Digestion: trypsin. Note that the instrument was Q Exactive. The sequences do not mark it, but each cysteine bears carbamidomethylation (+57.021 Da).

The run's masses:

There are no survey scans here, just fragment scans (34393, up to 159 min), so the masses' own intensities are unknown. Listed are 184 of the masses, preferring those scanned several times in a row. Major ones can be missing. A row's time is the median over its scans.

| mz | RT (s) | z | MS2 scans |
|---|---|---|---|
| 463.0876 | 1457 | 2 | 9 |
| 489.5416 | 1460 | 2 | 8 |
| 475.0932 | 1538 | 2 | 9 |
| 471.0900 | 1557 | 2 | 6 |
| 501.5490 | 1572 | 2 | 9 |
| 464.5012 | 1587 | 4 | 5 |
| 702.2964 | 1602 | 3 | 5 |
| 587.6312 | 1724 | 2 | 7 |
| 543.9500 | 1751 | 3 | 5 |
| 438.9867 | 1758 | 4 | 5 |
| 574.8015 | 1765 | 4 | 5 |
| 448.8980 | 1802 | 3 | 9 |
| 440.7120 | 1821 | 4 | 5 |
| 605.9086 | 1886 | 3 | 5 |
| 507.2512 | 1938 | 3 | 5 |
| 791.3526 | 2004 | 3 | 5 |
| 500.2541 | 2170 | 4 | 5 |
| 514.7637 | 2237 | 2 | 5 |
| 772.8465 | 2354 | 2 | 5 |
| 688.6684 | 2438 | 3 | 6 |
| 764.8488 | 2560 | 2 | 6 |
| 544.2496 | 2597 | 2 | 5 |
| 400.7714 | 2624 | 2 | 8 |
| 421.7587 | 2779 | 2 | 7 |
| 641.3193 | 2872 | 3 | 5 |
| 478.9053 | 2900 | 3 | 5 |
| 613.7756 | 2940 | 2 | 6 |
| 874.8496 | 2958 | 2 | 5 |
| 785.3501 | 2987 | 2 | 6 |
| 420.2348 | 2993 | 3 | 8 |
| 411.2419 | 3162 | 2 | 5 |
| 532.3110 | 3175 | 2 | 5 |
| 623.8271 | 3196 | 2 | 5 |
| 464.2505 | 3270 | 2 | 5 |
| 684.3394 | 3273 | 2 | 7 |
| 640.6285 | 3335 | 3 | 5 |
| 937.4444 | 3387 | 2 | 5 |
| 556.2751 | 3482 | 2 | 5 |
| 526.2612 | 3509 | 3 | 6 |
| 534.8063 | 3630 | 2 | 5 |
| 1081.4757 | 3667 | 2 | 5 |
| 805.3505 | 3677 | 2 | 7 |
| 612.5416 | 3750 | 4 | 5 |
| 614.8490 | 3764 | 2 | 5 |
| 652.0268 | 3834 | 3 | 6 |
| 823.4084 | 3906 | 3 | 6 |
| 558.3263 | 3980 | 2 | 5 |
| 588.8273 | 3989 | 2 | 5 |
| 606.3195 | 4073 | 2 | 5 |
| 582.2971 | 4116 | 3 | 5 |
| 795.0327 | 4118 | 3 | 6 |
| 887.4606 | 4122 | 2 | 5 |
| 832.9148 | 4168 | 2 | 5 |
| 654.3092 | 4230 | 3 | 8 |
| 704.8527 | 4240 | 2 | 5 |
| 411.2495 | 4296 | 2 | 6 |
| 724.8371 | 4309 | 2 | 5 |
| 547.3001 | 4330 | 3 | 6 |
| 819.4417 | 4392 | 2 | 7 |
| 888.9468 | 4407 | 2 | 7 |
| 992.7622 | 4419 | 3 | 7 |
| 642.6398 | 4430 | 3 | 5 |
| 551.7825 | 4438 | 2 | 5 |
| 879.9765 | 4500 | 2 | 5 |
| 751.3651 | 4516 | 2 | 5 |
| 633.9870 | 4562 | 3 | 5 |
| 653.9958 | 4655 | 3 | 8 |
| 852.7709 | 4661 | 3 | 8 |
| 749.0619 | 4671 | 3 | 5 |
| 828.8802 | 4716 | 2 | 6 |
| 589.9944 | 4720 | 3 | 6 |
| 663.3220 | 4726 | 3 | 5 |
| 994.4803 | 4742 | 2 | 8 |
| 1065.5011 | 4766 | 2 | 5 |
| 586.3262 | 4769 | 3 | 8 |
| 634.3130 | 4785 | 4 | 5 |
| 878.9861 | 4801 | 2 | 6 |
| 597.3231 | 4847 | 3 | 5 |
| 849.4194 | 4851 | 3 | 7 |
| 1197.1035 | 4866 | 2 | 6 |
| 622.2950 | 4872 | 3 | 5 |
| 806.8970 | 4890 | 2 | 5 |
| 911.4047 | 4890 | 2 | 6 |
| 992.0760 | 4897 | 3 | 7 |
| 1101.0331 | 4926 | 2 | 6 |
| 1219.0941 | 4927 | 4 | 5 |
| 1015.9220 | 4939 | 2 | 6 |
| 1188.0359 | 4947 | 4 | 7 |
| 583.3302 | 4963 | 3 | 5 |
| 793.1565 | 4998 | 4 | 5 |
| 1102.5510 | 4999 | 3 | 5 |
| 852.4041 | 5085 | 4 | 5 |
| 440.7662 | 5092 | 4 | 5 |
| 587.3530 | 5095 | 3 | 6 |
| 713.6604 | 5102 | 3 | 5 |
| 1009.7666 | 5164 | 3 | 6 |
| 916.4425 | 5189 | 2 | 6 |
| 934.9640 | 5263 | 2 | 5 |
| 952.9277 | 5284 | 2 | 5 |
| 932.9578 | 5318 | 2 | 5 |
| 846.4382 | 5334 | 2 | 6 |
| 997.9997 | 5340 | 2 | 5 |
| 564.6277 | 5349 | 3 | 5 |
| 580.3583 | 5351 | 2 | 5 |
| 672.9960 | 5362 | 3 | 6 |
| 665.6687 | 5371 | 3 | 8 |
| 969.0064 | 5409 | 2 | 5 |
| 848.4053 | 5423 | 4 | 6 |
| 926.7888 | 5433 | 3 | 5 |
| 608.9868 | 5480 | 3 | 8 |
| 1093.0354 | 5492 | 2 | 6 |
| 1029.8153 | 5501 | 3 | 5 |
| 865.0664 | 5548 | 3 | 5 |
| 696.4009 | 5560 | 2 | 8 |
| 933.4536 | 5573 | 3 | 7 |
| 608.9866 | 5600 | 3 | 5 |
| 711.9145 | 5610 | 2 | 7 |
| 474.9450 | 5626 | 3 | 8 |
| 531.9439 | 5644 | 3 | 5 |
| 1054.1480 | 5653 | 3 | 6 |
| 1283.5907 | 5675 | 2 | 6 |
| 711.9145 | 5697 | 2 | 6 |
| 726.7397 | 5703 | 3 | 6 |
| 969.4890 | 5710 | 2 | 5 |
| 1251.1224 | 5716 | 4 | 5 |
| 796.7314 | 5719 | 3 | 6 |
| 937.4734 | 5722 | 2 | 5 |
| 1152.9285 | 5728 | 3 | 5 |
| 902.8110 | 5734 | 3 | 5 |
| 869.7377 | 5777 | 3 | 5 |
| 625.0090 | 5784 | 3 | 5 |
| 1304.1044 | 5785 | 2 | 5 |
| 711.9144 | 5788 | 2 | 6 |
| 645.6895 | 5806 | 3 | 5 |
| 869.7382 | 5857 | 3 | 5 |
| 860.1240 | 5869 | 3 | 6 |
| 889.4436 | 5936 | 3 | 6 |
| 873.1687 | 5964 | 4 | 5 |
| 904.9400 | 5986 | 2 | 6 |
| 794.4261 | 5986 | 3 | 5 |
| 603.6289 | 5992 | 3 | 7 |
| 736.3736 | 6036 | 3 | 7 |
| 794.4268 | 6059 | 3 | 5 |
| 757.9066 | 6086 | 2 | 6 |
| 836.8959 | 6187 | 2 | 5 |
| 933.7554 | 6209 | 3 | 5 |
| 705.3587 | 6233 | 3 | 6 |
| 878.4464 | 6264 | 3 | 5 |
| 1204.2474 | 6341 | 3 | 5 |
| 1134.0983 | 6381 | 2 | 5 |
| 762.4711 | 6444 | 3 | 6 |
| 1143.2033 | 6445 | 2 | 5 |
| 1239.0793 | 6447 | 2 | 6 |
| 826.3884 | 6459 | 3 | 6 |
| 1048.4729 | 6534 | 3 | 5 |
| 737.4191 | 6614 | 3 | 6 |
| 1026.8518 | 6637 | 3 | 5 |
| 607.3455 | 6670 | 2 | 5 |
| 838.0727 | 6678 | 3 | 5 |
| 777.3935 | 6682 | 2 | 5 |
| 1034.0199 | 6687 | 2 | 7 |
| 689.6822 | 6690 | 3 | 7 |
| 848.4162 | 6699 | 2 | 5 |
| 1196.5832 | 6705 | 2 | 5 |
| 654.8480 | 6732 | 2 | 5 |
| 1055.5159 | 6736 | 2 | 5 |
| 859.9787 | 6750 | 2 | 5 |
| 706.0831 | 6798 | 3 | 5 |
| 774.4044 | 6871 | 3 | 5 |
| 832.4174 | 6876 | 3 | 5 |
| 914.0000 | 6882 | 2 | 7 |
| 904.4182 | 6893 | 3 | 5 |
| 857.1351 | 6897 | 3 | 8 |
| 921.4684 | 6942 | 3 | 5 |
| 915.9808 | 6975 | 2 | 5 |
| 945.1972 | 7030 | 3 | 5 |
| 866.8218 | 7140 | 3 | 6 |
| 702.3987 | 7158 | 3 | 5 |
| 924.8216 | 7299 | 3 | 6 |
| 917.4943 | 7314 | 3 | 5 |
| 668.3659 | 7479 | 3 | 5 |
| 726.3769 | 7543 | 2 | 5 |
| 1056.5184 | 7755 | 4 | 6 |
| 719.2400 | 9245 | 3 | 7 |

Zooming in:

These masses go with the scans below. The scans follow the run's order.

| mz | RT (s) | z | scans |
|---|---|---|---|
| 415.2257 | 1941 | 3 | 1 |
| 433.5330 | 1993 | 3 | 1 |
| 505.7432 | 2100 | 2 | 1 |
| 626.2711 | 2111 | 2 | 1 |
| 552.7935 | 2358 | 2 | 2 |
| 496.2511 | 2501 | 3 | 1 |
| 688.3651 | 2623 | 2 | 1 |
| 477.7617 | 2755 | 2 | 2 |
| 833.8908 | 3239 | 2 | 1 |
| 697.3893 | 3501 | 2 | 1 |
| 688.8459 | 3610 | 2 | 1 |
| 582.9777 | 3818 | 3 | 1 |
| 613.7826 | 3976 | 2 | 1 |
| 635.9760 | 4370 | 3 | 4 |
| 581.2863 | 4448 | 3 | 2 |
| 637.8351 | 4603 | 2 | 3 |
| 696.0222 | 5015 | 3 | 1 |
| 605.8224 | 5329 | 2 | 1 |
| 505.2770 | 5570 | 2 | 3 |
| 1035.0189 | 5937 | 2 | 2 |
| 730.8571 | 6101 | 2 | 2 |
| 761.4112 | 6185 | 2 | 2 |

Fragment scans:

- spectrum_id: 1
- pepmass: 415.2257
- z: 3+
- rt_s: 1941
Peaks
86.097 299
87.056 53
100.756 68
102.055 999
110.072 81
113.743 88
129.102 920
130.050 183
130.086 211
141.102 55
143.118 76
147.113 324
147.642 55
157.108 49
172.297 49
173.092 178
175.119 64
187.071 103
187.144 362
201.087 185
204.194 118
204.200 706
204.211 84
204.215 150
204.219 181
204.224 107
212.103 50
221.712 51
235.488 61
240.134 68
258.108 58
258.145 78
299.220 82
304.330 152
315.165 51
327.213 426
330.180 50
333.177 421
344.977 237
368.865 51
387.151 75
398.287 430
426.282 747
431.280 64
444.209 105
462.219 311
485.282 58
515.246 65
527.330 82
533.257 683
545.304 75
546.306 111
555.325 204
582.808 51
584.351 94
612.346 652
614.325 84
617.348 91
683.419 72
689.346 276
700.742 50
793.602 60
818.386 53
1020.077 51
Candidates, best first:
#1 RVAVEGVAEGEK: 0.99
Peak identities:
102.055	Imm-E
129.102	y1-18
130.086	y1-17
147.113	y1
258.108	AEG internal
258.145	y2-18
299.220	a3
315.165	y3-18
327.213	b3
333.177	y3
387.151	AEGE internal
398.287	a4
426.282	b4
444.209	y4-18
462.219	y4
515.246	y5-18
527.330	a5
533.257	y5
555.325	b5
584.351	a6
612.346	b6
689.346	y7
818.386	y8

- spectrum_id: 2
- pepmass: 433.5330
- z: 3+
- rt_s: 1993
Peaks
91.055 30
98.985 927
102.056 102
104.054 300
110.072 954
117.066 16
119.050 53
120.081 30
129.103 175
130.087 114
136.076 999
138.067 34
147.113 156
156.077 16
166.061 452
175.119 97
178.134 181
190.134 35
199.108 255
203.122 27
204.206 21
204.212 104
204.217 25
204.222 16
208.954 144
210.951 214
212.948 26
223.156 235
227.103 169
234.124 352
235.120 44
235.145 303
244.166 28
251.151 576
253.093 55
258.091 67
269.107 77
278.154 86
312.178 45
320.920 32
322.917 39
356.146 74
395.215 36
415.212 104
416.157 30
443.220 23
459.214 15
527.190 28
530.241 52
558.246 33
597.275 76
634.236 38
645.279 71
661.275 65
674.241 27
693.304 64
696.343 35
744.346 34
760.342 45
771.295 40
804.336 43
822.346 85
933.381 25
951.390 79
Candidates, best first:
#1 LHPEEYDHMK: 0.99
Peak identities:
102.056	Imm-E
104.054	Imm-M
110.072	Imm-H
129.103	y1-18
130.087	y1-17
136.076	Imm-Y
147.113	y1
199.108	PE-28 internal
223.156	a2
227.103	PE internal
235.120	HP internal
251.151	b2
253.093	DH internal
269.107	HM internal
278.154	y2
356.146	PEE internal
415.212	y3
416.157	YDH internal
530.241	y4
634.236	PEEYD internal
693.304	y5
771.295	PEEYDH internal
804.336	y6-18
822.346	y6
933.381	y7-18
951.390	y7

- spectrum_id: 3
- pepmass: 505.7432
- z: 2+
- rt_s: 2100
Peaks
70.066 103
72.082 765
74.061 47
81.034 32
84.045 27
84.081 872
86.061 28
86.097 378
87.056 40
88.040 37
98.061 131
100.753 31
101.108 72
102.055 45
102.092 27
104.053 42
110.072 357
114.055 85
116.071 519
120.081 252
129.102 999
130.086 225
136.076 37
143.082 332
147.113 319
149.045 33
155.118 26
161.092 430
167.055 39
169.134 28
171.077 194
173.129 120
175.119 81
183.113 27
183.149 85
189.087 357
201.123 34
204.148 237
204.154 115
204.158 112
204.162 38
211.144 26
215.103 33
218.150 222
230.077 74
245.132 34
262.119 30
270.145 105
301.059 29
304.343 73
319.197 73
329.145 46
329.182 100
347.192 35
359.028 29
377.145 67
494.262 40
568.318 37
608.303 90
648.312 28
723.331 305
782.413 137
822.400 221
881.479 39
Candidates, best first:
#1 STVDNFEAK: 0.99
Peak identities:
72.082	Imm-V
74.061	Imm-T
84.045	Imm-E-18
84.081	Imm-K-17
87.056	Imm-N
88.040	Imm-D
101.108	Imm-K
102.055	Imm-E
120.081	Imm-F
129.102	y1-18
130.086	y1-17
147.113	y1
161.092	a2
171.077	b2-18
189.087	b2
201.123	y2-17
218.150	y2
270.145	b3-18
329.145	VDN internal
329.182	y3-18
347.192	y3
377.145	DNF internal
494.262	y4
608.303	y5
723.331	y6
822.400	y7

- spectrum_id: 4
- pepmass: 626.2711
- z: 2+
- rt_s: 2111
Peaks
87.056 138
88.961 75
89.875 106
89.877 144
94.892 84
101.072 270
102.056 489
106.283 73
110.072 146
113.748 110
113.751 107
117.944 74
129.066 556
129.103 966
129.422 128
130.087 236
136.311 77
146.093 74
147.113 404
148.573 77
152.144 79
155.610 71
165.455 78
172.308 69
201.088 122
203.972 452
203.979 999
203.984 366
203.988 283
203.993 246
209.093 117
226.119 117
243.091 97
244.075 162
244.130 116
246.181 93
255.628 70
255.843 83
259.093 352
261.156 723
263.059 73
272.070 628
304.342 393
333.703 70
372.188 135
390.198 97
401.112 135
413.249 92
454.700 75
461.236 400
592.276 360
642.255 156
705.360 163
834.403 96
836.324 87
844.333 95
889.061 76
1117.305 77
Candidates, best first:
#1 QCEELMAENK: 0.99
Peak identities:
87.056	Imm-N
101.072	a1
102.056	Imm-E
129.103	y1-18
130.087	y1-17
147.113	y1
244.130	y2-17
261.156	y2
272.070	b2-17
372.188	y3-18
390.198	y3
401.112	b3-17
461.236	y4
592.276	y5
642.255	b5-18
705.360	y6
834.403	y7
844.333	b7-18

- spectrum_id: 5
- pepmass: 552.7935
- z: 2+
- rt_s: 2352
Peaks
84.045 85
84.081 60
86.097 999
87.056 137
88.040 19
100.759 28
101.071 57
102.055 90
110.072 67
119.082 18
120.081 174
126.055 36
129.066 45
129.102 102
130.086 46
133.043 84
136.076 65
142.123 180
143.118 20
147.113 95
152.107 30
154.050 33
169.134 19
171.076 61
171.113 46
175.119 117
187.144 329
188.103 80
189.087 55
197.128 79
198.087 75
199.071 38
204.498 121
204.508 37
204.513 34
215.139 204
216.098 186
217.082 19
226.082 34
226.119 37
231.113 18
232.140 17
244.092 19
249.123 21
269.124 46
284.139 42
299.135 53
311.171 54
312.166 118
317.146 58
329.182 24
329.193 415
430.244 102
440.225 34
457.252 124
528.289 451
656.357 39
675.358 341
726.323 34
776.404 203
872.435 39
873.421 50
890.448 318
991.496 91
Candidates, best first:
#1 ITNTFAQPGR: 0.99
Peak identities:
84.045	Imm-Q-17
86.097	Imm-L/I
87.056	Imm-N
101.071	Imm-Q
120.081	Imm-F
175.119	y1
187.144	a2
188.103	TN-28 internal
197.128	b2-18
198.087	TN-18 internal
215.139	b2
216.098	TN internal
226.119	QP internal
231.113	TF-18 internal
232.140	y2
249.123	TF internal
299.135	TNT-18 internal
311.171	b3-18
312.166	y3-17
317.146	TNT internal
329.182	b3
329.193	y3
440.225	y4-17
457.252	y4
528.289	y5
675.358	y6
872.435	y8-18
873.421	y8-17
890.448	y8
991.496	y9

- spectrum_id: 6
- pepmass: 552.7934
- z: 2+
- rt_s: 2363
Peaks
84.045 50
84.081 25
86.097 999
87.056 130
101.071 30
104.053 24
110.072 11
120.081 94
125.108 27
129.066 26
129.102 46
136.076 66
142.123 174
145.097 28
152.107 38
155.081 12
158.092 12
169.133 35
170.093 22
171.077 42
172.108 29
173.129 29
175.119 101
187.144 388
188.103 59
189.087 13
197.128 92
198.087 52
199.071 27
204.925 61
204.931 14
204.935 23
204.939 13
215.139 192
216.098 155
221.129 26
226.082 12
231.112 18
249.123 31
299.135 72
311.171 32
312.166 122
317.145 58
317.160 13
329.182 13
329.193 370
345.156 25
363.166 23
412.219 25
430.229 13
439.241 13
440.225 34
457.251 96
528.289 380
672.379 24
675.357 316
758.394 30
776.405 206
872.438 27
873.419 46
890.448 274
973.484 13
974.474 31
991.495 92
The same precursor as scan 5 and at about the same time. Recurring here: that scan's b3, y1, y3, y4, y5, y6, y8 and y9.
Candidates, best first:
#1 ITNTFAQPGR: 0.99
Peak identities:
84.045	Imm-Q-17
86.097	Imm-L/I
87.056	Imm-N
101.071	Imm-Q
120.081	Imm-F
155.081	PG internal
158.092	y1-17
175.119	y1
187.144	a2
188.103	TN-28 internal
197.128	b2-18
198.087	TN-18 internal
215.139	b2
216.098	TN internal
221.129	TF-28 internal
231.112	TF-18 internal
249.123	TF internal
299.135	TNT-18 internal
311.171	b3-18
312.166	y3-17
317.145	TNT internal
329.182	b3
329.193	y3
345.156	NTF-18 internal
363.166	NTF internal
412.219	b4-18
430.229	b4
439.241	y4-18
440.225	y4-17
457.251	y4
528.289	y5
675.357	y6
872.438	y8-18
873.419	y8-17
890.448	y8
973.484	y9-18
974.474	y9-17
991.495	y9

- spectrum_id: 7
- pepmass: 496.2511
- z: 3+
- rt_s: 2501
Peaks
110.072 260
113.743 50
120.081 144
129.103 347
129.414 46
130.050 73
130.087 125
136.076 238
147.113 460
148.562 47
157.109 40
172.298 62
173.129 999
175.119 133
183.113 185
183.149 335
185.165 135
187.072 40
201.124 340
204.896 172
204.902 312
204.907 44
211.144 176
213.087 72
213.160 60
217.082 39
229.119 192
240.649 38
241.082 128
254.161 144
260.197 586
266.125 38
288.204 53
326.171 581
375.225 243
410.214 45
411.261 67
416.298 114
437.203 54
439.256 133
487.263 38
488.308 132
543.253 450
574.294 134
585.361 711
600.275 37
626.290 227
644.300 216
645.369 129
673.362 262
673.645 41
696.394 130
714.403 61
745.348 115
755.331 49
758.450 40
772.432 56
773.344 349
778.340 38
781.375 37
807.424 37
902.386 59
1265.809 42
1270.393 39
Candidates, best first:
#1 RPSSDTEEPIDLK: 0.99
Peak identities:
129.103	y1-18
130.087	y1-17
147.113	y1
254.161	b2
260.197	y2
326.171	PID internal
375.225	y3
410.214	b4-18
439.256	PIDL internal
488.308	y4
543.253	b5
585.361	y5
626.290	b6-18
644.300	b6
696.394	y6-18
714.403	y6
745.348	a7
755.331	b7-18
773.344	b7
902.386	b8

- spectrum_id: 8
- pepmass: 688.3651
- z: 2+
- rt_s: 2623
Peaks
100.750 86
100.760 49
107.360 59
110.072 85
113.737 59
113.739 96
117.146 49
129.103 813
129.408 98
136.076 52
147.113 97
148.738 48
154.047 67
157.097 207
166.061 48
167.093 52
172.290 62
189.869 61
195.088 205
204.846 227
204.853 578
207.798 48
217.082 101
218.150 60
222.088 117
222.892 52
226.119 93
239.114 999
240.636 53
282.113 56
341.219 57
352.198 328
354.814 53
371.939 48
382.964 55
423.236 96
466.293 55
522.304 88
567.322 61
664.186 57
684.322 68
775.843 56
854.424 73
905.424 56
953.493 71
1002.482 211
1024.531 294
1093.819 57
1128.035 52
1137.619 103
Candidates, best first:
#1 THIAVVAYSTDAK: 0.99
Peak identities:
110.072	Imm-H
129.103	y1-18
136.076	Imm-Y
147.113	y1
218.150	y2
239.114	b2
341.219	AVVA internal
352.198	b3
423.236	b4
522.304	b5
684.322	y6
854.424	y8
953.493	y9
1024.531	y10
1137.619	y11

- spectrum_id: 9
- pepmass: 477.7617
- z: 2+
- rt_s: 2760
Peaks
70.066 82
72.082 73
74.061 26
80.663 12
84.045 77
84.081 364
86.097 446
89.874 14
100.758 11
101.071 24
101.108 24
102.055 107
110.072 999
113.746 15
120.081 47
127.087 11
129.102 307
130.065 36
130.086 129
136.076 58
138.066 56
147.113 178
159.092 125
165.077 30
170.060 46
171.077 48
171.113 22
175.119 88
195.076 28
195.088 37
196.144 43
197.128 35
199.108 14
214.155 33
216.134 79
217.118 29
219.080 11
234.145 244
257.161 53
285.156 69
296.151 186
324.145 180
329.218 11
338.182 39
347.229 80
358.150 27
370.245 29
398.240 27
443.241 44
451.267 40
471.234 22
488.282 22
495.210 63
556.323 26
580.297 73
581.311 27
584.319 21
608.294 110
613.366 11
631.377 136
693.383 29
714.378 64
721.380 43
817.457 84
Candidates, best first:
#1 HWGGGILSK: 0.99
Peak identities:
84.081	Imm-K-17
86.097	Imm-L/I
101.108	Imm-K
110.072	Imm-H
129.102	y1-18
130.086	y1-17
147.113	y1
159.092	Imm-W
171.113	GI internal
216.134	y2-18
217.118	y2-17
234.145	y2
285.156	GGGI internal
296.151	a2
324.145	b2
329.218	y3-18
347.229	y3
358.150	WGGG internal
495.210	b5
580.297	a6
608.294	b6
613.366	y7-18
631.377	y7
693.383	a7
721.380	b7
817.457	y8

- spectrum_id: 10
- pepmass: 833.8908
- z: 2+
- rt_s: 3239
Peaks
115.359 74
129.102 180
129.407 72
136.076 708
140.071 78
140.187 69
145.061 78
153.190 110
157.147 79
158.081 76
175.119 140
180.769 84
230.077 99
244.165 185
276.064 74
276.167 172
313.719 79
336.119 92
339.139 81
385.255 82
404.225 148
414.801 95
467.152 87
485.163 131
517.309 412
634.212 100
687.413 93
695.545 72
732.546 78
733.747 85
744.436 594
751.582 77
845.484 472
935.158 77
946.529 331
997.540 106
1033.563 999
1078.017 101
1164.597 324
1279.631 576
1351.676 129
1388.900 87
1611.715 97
Candidates, best first:
#1 GDGSADMSTTGGILQTR: 0.99
Peak identities:
145.061	a2
175.119	y1
230.077	b3
276.167	y2
404.225	y3
485.163	b6-18
517.309	y4
634.212	b7
687.413	y6
744.436	y7
845.484	y8
946.529	y9
1033.563	y10
1164.597	y11
1279.631	y12

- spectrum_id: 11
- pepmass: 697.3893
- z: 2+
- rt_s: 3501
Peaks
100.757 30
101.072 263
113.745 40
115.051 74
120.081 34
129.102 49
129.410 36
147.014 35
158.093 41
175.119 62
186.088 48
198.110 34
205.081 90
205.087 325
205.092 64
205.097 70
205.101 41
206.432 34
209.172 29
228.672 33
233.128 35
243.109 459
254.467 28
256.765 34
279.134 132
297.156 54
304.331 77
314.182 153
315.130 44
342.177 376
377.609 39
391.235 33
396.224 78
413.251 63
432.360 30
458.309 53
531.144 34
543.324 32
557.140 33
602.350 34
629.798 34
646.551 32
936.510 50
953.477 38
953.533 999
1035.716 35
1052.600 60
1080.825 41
Candidates, best first:
#1 GGQVVPGFGHAVLR: 0.90
Peak identities:
101.072	Imm-Q
115.051	b2
120.081	Imm-F
158.093	y1-17
175.119	y1
186.088	GQ internal
205.097	GF internal
243.109	b3
314.182	a4
342.177	b4
458.309	y4
936.510	y9-17
953.533	y9
1052.600	y10

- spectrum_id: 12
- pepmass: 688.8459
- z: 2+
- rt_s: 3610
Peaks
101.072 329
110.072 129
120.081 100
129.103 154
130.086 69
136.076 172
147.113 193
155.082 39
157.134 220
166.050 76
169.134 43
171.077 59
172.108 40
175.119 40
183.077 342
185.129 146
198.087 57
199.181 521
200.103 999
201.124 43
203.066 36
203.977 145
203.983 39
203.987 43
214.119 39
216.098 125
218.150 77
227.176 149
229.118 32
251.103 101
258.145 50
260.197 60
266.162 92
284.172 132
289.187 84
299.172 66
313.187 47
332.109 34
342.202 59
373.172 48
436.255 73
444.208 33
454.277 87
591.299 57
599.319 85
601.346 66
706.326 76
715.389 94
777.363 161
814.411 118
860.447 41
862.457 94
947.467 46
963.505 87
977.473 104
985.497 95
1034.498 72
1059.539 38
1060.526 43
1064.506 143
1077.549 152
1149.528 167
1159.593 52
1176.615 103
Candidates, best first:
#1 LAQSYSQYFAAK: 0.99
Peak identities:
101.072	Imm-Q
120.081	Imm-F
129.103	y1-18
130.086	y1-17
136.076	Imm-Y
147.113	y1
157.134	a2
185.129	b2
201.124	y2-17
218.150	y2
289.187	y3
313.187	b3
436.255	y4
599.319	y5
814.411	y7
977.473	y8
1064.506	y9

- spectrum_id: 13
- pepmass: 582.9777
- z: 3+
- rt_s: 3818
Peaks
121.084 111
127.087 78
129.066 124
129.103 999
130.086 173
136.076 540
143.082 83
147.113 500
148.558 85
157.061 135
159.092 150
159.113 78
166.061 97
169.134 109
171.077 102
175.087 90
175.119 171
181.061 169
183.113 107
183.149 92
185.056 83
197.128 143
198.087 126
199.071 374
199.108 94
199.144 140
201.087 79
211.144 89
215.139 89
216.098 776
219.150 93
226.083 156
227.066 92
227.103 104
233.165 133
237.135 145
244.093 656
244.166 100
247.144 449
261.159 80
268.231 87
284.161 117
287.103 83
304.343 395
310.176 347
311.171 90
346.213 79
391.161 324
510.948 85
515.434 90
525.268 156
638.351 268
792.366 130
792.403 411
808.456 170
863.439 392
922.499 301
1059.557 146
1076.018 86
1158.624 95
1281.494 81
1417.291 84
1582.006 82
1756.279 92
Candidates, best first:
#1 NEFVVVHNGIITNYK: 0.99
Peak identities:
129.103	y1-18
130.086	y1-17
136.076	Imm-Y
147.113	y1
197.128	IT-18 internal
199.144	VV internal
215.139	IT internal
216.098	a2
219.150	FV-28 internal
226.083	b2-18
227.066	b2-17
237.135	VH internal
244.093	b2
247.144	FV internal
310.176	y2
346.213	FVV internal
391.161	b3
525.268	y4
638.351	y5
792.403	b14-17^2+
808.456	y7
922.499	y8
1059.557	y9
1158.624	y10

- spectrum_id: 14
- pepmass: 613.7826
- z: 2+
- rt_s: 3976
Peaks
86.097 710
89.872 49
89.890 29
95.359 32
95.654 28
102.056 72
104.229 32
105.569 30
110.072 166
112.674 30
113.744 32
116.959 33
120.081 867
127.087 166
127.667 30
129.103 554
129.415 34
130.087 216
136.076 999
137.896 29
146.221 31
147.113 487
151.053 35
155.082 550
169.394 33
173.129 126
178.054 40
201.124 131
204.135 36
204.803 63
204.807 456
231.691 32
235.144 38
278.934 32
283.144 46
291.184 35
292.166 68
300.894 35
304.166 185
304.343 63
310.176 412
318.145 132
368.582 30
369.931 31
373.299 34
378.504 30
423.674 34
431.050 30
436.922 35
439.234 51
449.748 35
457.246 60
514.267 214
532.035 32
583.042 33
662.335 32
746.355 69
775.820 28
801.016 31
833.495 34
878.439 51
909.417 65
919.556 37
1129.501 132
Candidates, best first:
#1 PGYYMTGFYK: 0.99
Peak identities:
120.081	Imm-F
127.087	a2
129.103	y1-18
130.087	y1-17
136.076	Imm-Y
147.113	y1
155.082	b2
292.166	y2-18
310.176	y2
318.145	b3
439.234	y3-18
457.246	y3
514.267	y4
746.355	y6
909.417	y7
1129.501	y9

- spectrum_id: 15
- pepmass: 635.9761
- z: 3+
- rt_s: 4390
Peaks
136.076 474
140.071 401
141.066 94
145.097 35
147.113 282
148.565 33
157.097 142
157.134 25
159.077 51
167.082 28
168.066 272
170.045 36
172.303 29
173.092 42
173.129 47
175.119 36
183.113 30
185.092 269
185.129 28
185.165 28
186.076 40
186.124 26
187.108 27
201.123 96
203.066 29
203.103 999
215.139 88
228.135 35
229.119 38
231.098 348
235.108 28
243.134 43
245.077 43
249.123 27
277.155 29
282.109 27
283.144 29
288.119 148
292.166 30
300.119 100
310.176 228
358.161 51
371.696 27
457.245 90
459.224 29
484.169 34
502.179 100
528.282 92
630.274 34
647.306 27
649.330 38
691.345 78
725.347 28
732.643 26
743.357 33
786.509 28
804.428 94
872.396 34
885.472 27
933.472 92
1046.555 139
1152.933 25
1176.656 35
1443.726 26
Candidates, best first:
#1 TEPSDSDKLELYAFYK: 0.99
Peak identities:
136.076	Imm-Y
147.113	y1
157.097	PS-28 internal
167.082	PS-18 internal
185.092	PS internal
203.066	SD internal
203.103	a2
215.139	LE-28 internal
231.098	b2
235.108	YA internal
243.134	LE internal
277.155	LY internal
282.109	PSD-18 internal
292.166	y2-18
300.119	PSD internal
310.176	y2
457.245	y3
502.179	PSDSD internal
528.282	y4
630.274	PSDSDK internal
691.345	y5
725.347	b13^2+
804.428	y6
933.472	y7
1046.555	y8

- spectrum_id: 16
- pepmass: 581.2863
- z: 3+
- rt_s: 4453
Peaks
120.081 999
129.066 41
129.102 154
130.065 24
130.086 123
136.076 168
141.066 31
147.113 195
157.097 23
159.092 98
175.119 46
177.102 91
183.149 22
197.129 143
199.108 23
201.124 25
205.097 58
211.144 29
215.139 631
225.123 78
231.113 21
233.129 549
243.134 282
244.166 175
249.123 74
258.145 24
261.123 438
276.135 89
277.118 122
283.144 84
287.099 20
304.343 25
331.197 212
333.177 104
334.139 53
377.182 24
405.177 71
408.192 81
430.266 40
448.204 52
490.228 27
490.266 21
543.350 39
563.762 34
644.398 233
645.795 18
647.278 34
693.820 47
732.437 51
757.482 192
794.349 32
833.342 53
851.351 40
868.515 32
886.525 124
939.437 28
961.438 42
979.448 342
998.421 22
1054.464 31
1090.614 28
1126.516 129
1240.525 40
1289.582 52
Candidates, best first:
#1 ELLPYFPYRDDGEK: 0.99
Peak identities:
120.081	Imm-F
129.102	y1-18
130.086	y1-17
136.076	Imm-Y
147.113	y1
183.149	LP-28 internal
211.144	LP internal
215.139	a2
225.123	b2-18
233.129	PY-28 internal
243.134	b2
258.145	y2-18
261.123	PY internal
333.177	y3
408.192	PYF internal
448.204	y4
490.228	y8^2+
563.762	y9^2+
647.278	PYRDD internal
693.820	y11^2+
961.438	y8-18
979.448	y8
1126.516	y9
1289.582	y10
Looks chimeric with: AGFEITLVSPK, 2+, precursor 581.33. Ions: b2 129.066, y2 244.166, b3 276.135, y3 331.197, b4 405.177, y4 430.266, y5 543.350, y6 644.398, y7 757.482, y8 886.525, y10 1090.614

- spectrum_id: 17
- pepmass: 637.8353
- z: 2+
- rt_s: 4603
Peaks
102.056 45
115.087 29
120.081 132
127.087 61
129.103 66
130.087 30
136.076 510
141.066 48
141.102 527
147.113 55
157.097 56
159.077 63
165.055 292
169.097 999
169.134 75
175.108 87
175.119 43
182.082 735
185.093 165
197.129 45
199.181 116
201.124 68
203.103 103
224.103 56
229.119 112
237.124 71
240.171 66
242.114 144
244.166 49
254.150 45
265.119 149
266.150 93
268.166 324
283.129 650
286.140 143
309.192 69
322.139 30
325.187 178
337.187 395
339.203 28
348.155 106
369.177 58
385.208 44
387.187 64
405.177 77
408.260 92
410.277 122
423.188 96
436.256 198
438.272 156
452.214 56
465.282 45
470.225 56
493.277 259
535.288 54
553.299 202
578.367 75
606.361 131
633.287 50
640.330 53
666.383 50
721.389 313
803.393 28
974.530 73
Candidates, best first:
#1 PAPAVGIDLGTTY: 0.99
Peak identities:
129.103	VG-28 internal
136.076	Imm-Y
141.066	GT-18 internal
141.102	a2
157.097	VG internal
159.077	GT internal
169.097	b2
175.108	TT-28 internal
182.082	y1
185.093	TT-18 internal
201.124	ID-28 internal
203.103	TT internal
229.119	ID internal
265.119	y2-18
266.150	b3
268.166	PAV internal
283.129	y2
286.140	GID internal
309.192	a4
325.187	PAVG internal
337.187	b4
339.203	APAV internal
385.208	VGID internal
387.187	DLGT internal
408.260	a5
423.188	y4-18
436.256	b5
438.272	PAVGI internal
465.282	a6
493.277	b6
553.299	PAVGID internal
578.367	a7
606.361	b7
721.389	b8
974.530	b11-18

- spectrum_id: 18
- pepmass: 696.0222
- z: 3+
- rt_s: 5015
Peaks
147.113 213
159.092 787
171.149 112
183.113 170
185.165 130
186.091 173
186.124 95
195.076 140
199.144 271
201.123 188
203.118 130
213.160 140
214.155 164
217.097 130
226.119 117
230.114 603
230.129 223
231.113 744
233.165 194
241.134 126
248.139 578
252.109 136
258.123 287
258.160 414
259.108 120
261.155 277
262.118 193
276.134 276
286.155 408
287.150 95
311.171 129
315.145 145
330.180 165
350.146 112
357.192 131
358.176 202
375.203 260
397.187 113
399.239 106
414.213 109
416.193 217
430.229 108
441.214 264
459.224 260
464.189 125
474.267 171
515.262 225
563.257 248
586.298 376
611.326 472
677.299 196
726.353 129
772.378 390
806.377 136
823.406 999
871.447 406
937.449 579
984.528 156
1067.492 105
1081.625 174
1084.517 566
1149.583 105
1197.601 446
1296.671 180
Candidates, best first:
#1 QFVTQWVIFNPDHNVNK: 0.99
Peak identities:
147.113	y1
159.092	Imm-W
183.113	VT-18 internal
185.165	VI-28 internal
201.123	VT internal
213.160	VI internal
230.114	TQ internal
248.139	a2
252.109	HN internal
258.123	b2-18
258.160	WV-28 internal
259.108	b2-17
261.155	y2
262.118	FN internal
276.134	b2
286.155	WV internal
287.150	QW-28 internal
315.145	QW internal
350.146	PDH internal
357.192	b3-18
358.176	b3-17
375.203	b3
399.239	WVI internal
414.213	QWV internal
416.193	TQW internal
459.224	b4-17
464.189	NPDH internal
474.267	y4
515.262	VTQW internal
563.257	PDHNV internal
586.298	b5-18
611.326	y5
677.299	PDHNVN internal
726.353	y6
772.378	b6-18
806.377	y7-17
823.406	y7
871.447	b7-18
937.449	y8
984.528	b8-18
1067.492	y9-17
1084.517	y9
1197.601	y10
1296.671	y11

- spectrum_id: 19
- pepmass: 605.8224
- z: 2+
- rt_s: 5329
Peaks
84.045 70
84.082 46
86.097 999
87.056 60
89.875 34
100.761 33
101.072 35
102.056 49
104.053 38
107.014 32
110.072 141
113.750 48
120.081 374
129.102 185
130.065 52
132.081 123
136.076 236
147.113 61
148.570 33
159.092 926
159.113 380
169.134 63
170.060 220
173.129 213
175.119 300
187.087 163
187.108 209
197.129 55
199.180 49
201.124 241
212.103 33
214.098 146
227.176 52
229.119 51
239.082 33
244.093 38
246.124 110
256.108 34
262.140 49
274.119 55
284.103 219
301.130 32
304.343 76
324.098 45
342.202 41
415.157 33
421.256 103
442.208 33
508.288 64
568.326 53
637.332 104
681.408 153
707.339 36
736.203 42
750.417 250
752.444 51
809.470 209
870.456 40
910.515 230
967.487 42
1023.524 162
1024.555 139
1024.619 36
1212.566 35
Candidates, best first:
#1 WNTGALFFVR: 0.99
Peak identities:
86.097	Imm-L/I
87.056	Imm-N
120.081	Imm-F
159.092	Imm-W
175.119	y1
284.103	b2-17
301.130	b2
421.256	y3
568.326	y4
681.408	y5
752.444	y6
809.470	y7
910.515	y8
1024.555	y9

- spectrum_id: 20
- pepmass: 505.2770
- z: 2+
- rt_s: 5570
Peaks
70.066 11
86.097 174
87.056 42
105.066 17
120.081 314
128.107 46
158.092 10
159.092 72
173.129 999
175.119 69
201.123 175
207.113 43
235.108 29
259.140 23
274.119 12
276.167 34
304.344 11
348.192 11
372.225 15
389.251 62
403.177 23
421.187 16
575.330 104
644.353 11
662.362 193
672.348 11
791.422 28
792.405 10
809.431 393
Candidates, best first:
#1 SIFSWLTR: 0.99
Peak identities:
86.097	Imm-L/I
120.081	Imm-F
158.092	y1-17
159.092	Imm-W
173.129	a2
175.119	y1
201.123	b2
207.113	FS-28 internal
235.108	FS internal
259.140	y2-17
274.119	SW internal
276.167	y2
348.192	b3
372.225	y3-17
389.251	y3
403.177	FSW-18 internal
421.187	FSW internal
575.330	y4
644.353	y5-18
662.362	y5
791.422	y6-18
792.405	y6-17
809.431	y6

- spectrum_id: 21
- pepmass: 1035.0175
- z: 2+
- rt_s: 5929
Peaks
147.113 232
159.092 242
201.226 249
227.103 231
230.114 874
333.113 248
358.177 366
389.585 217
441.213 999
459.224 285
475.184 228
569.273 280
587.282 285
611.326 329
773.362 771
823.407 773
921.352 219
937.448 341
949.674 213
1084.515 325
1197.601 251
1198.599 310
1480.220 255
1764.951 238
Compared with scan 18, this peptide measures about 17.02 Da lighter. Recurring here: that scan's y1, y5, y7, y8, y9 and y10. Moved by the same mass: scan 18's b3 to 358.177.
Candidates, best first:
#1 [Gln->pyro-Glu]-QFVTQWVIFNPDHNVNK: 0.99
Peak identities:
147.113	y1
159.092	Imm-W
230.114	TQ internal
358.177	b3
441.213	b4-18
459.224	b4
569.273	b5-18
587.282	b5
611.326	y5
773.362	b6
823.407	y7
937.448	y8
1084.515	y9
1197.601	y10
1198.599	y10 isotope

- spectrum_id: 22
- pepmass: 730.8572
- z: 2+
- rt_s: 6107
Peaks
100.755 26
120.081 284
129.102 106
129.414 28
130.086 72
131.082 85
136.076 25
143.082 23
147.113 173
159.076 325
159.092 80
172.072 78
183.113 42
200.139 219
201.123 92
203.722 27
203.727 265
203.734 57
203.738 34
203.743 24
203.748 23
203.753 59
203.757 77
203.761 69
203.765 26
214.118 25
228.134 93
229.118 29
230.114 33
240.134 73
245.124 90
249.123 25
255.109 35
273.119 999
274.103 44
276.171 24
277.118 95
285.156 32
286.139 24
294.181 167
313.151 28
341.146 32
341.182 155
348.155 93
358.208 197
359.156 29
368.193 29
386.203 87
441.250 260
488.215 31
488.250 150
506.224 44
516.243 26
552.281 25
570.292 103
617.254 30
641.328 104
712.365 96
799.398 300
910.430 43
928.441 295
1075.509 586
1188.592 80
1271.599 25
Candidates, best first:
#1 TGNIFESAAEFFK: 0.99
Peak identities:
120.081	Imm-F
129.102	y1-18
130.086	y1-17
131.082	a2
143.082	AA internal
147.113	y1
159.076	b2
172.072	GN internal
200.139	NI-28 internal
228.134	NI internal
230.114	SAA internal
245.124	a3
249.123	FE-28 internal
255.109	b3-18
273.119	b3
276.171	y2-18
277.118	FE internal
285.156	GNI internal
294.181	y2
348.155	AEF internal
358.208	a4
359.156	ESAA internal
368.193	b4-18
386.203	b4
441.250	y3
516.243	b5-17
552.281	y4-18
570.292	y4
641.328	y5
712.365	y6
799.398	y7
910.430	y8-18
928.441	y8
1075.509	y9
1188.592	y10

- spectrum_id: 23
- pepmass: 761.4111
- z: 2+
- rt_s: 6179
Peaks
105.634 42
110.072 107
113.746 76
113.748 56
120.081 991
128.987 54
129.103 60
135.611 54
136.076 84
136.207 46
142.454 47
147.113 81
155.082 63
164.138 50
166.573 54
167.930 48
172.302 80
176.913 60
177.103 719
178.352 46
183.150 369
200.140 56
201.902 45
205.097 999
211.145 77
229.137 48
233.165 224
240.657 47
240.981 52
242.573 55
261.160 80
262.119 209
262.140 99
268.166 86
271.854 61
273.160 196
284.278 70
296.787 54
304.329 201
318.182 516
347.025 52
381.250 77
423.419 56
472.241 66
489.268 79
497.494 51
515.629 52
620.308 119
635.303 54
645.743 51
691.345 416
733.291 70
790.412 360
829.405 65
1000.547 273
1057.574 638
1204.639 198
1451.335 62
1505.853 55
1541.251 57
Candidates, best first:
#1 GFLFGPIVAMNLDK: 0.99
Peak identities:
120.081	Imm-F
129.103	y1-18
147.113	y1
155.082	GP internal
177.103	a2
183.150	PI-28 internal
205.097	b2
211.145	PI internal
233.165	FL-28 internal
261.160	FL internal
262.140	y2
268.166	GPI internal
318.182	b3
381.250	PIVA internal
472.241	y4-17
489.268	y4
620.308	y5
691.345	y6
790.412	y7
1000.547	y9
1057.574	y10
1204.639	y11

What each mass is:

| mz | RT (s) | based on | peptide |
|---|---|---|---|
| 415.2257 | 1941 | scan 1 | RVAVEGVAEGEK |
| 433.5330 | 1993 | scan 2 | LHPEEYDHMK |
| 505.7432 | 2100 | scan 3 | STVDNFEAK |
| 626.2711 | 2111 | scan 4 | QCEELMAENK |
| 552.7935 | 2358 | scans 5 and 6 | ITNTFAQPGR |
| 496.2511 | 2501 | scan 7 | RPSSDTEEPIDLK |
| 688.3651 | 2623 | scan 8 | THIAVVAYSTDAK |
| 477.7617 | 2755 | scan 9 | HWGGGILSK |
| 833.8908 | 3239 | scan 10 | GDGSADMSTTGGILQTR |
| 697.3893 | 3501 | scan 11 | GGQVVPGFGHAVLR |
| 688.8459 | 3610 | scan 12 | LAQSYSQYFAAK |
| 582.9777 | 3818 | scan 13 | NEFVVVHNGIITNYK |
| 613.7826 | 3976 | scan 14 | PGYYMTGFYK |
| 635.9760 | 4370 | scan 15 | TEPSDSDKLELYAFYK |
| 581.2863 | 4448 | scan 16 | ELLPYFPYRDDGEK |
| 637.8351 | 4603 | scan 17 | PAPAVGIDLGTTY |
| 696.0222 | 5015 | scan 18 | QFVTQWVIFNPDHNVNK |
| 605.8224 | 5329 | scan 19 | WNTGALFFVR |
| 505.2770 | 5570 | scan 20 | SIFSWLTR |
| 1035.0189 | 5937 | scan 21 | [Gln->pyro-Glu]-QFVTQWVIFNPDHNVNK |
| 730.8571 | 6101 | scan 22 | TGNIFESAAEFFK |
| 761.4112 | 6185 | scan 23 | GFLFGPIVAMNLDK |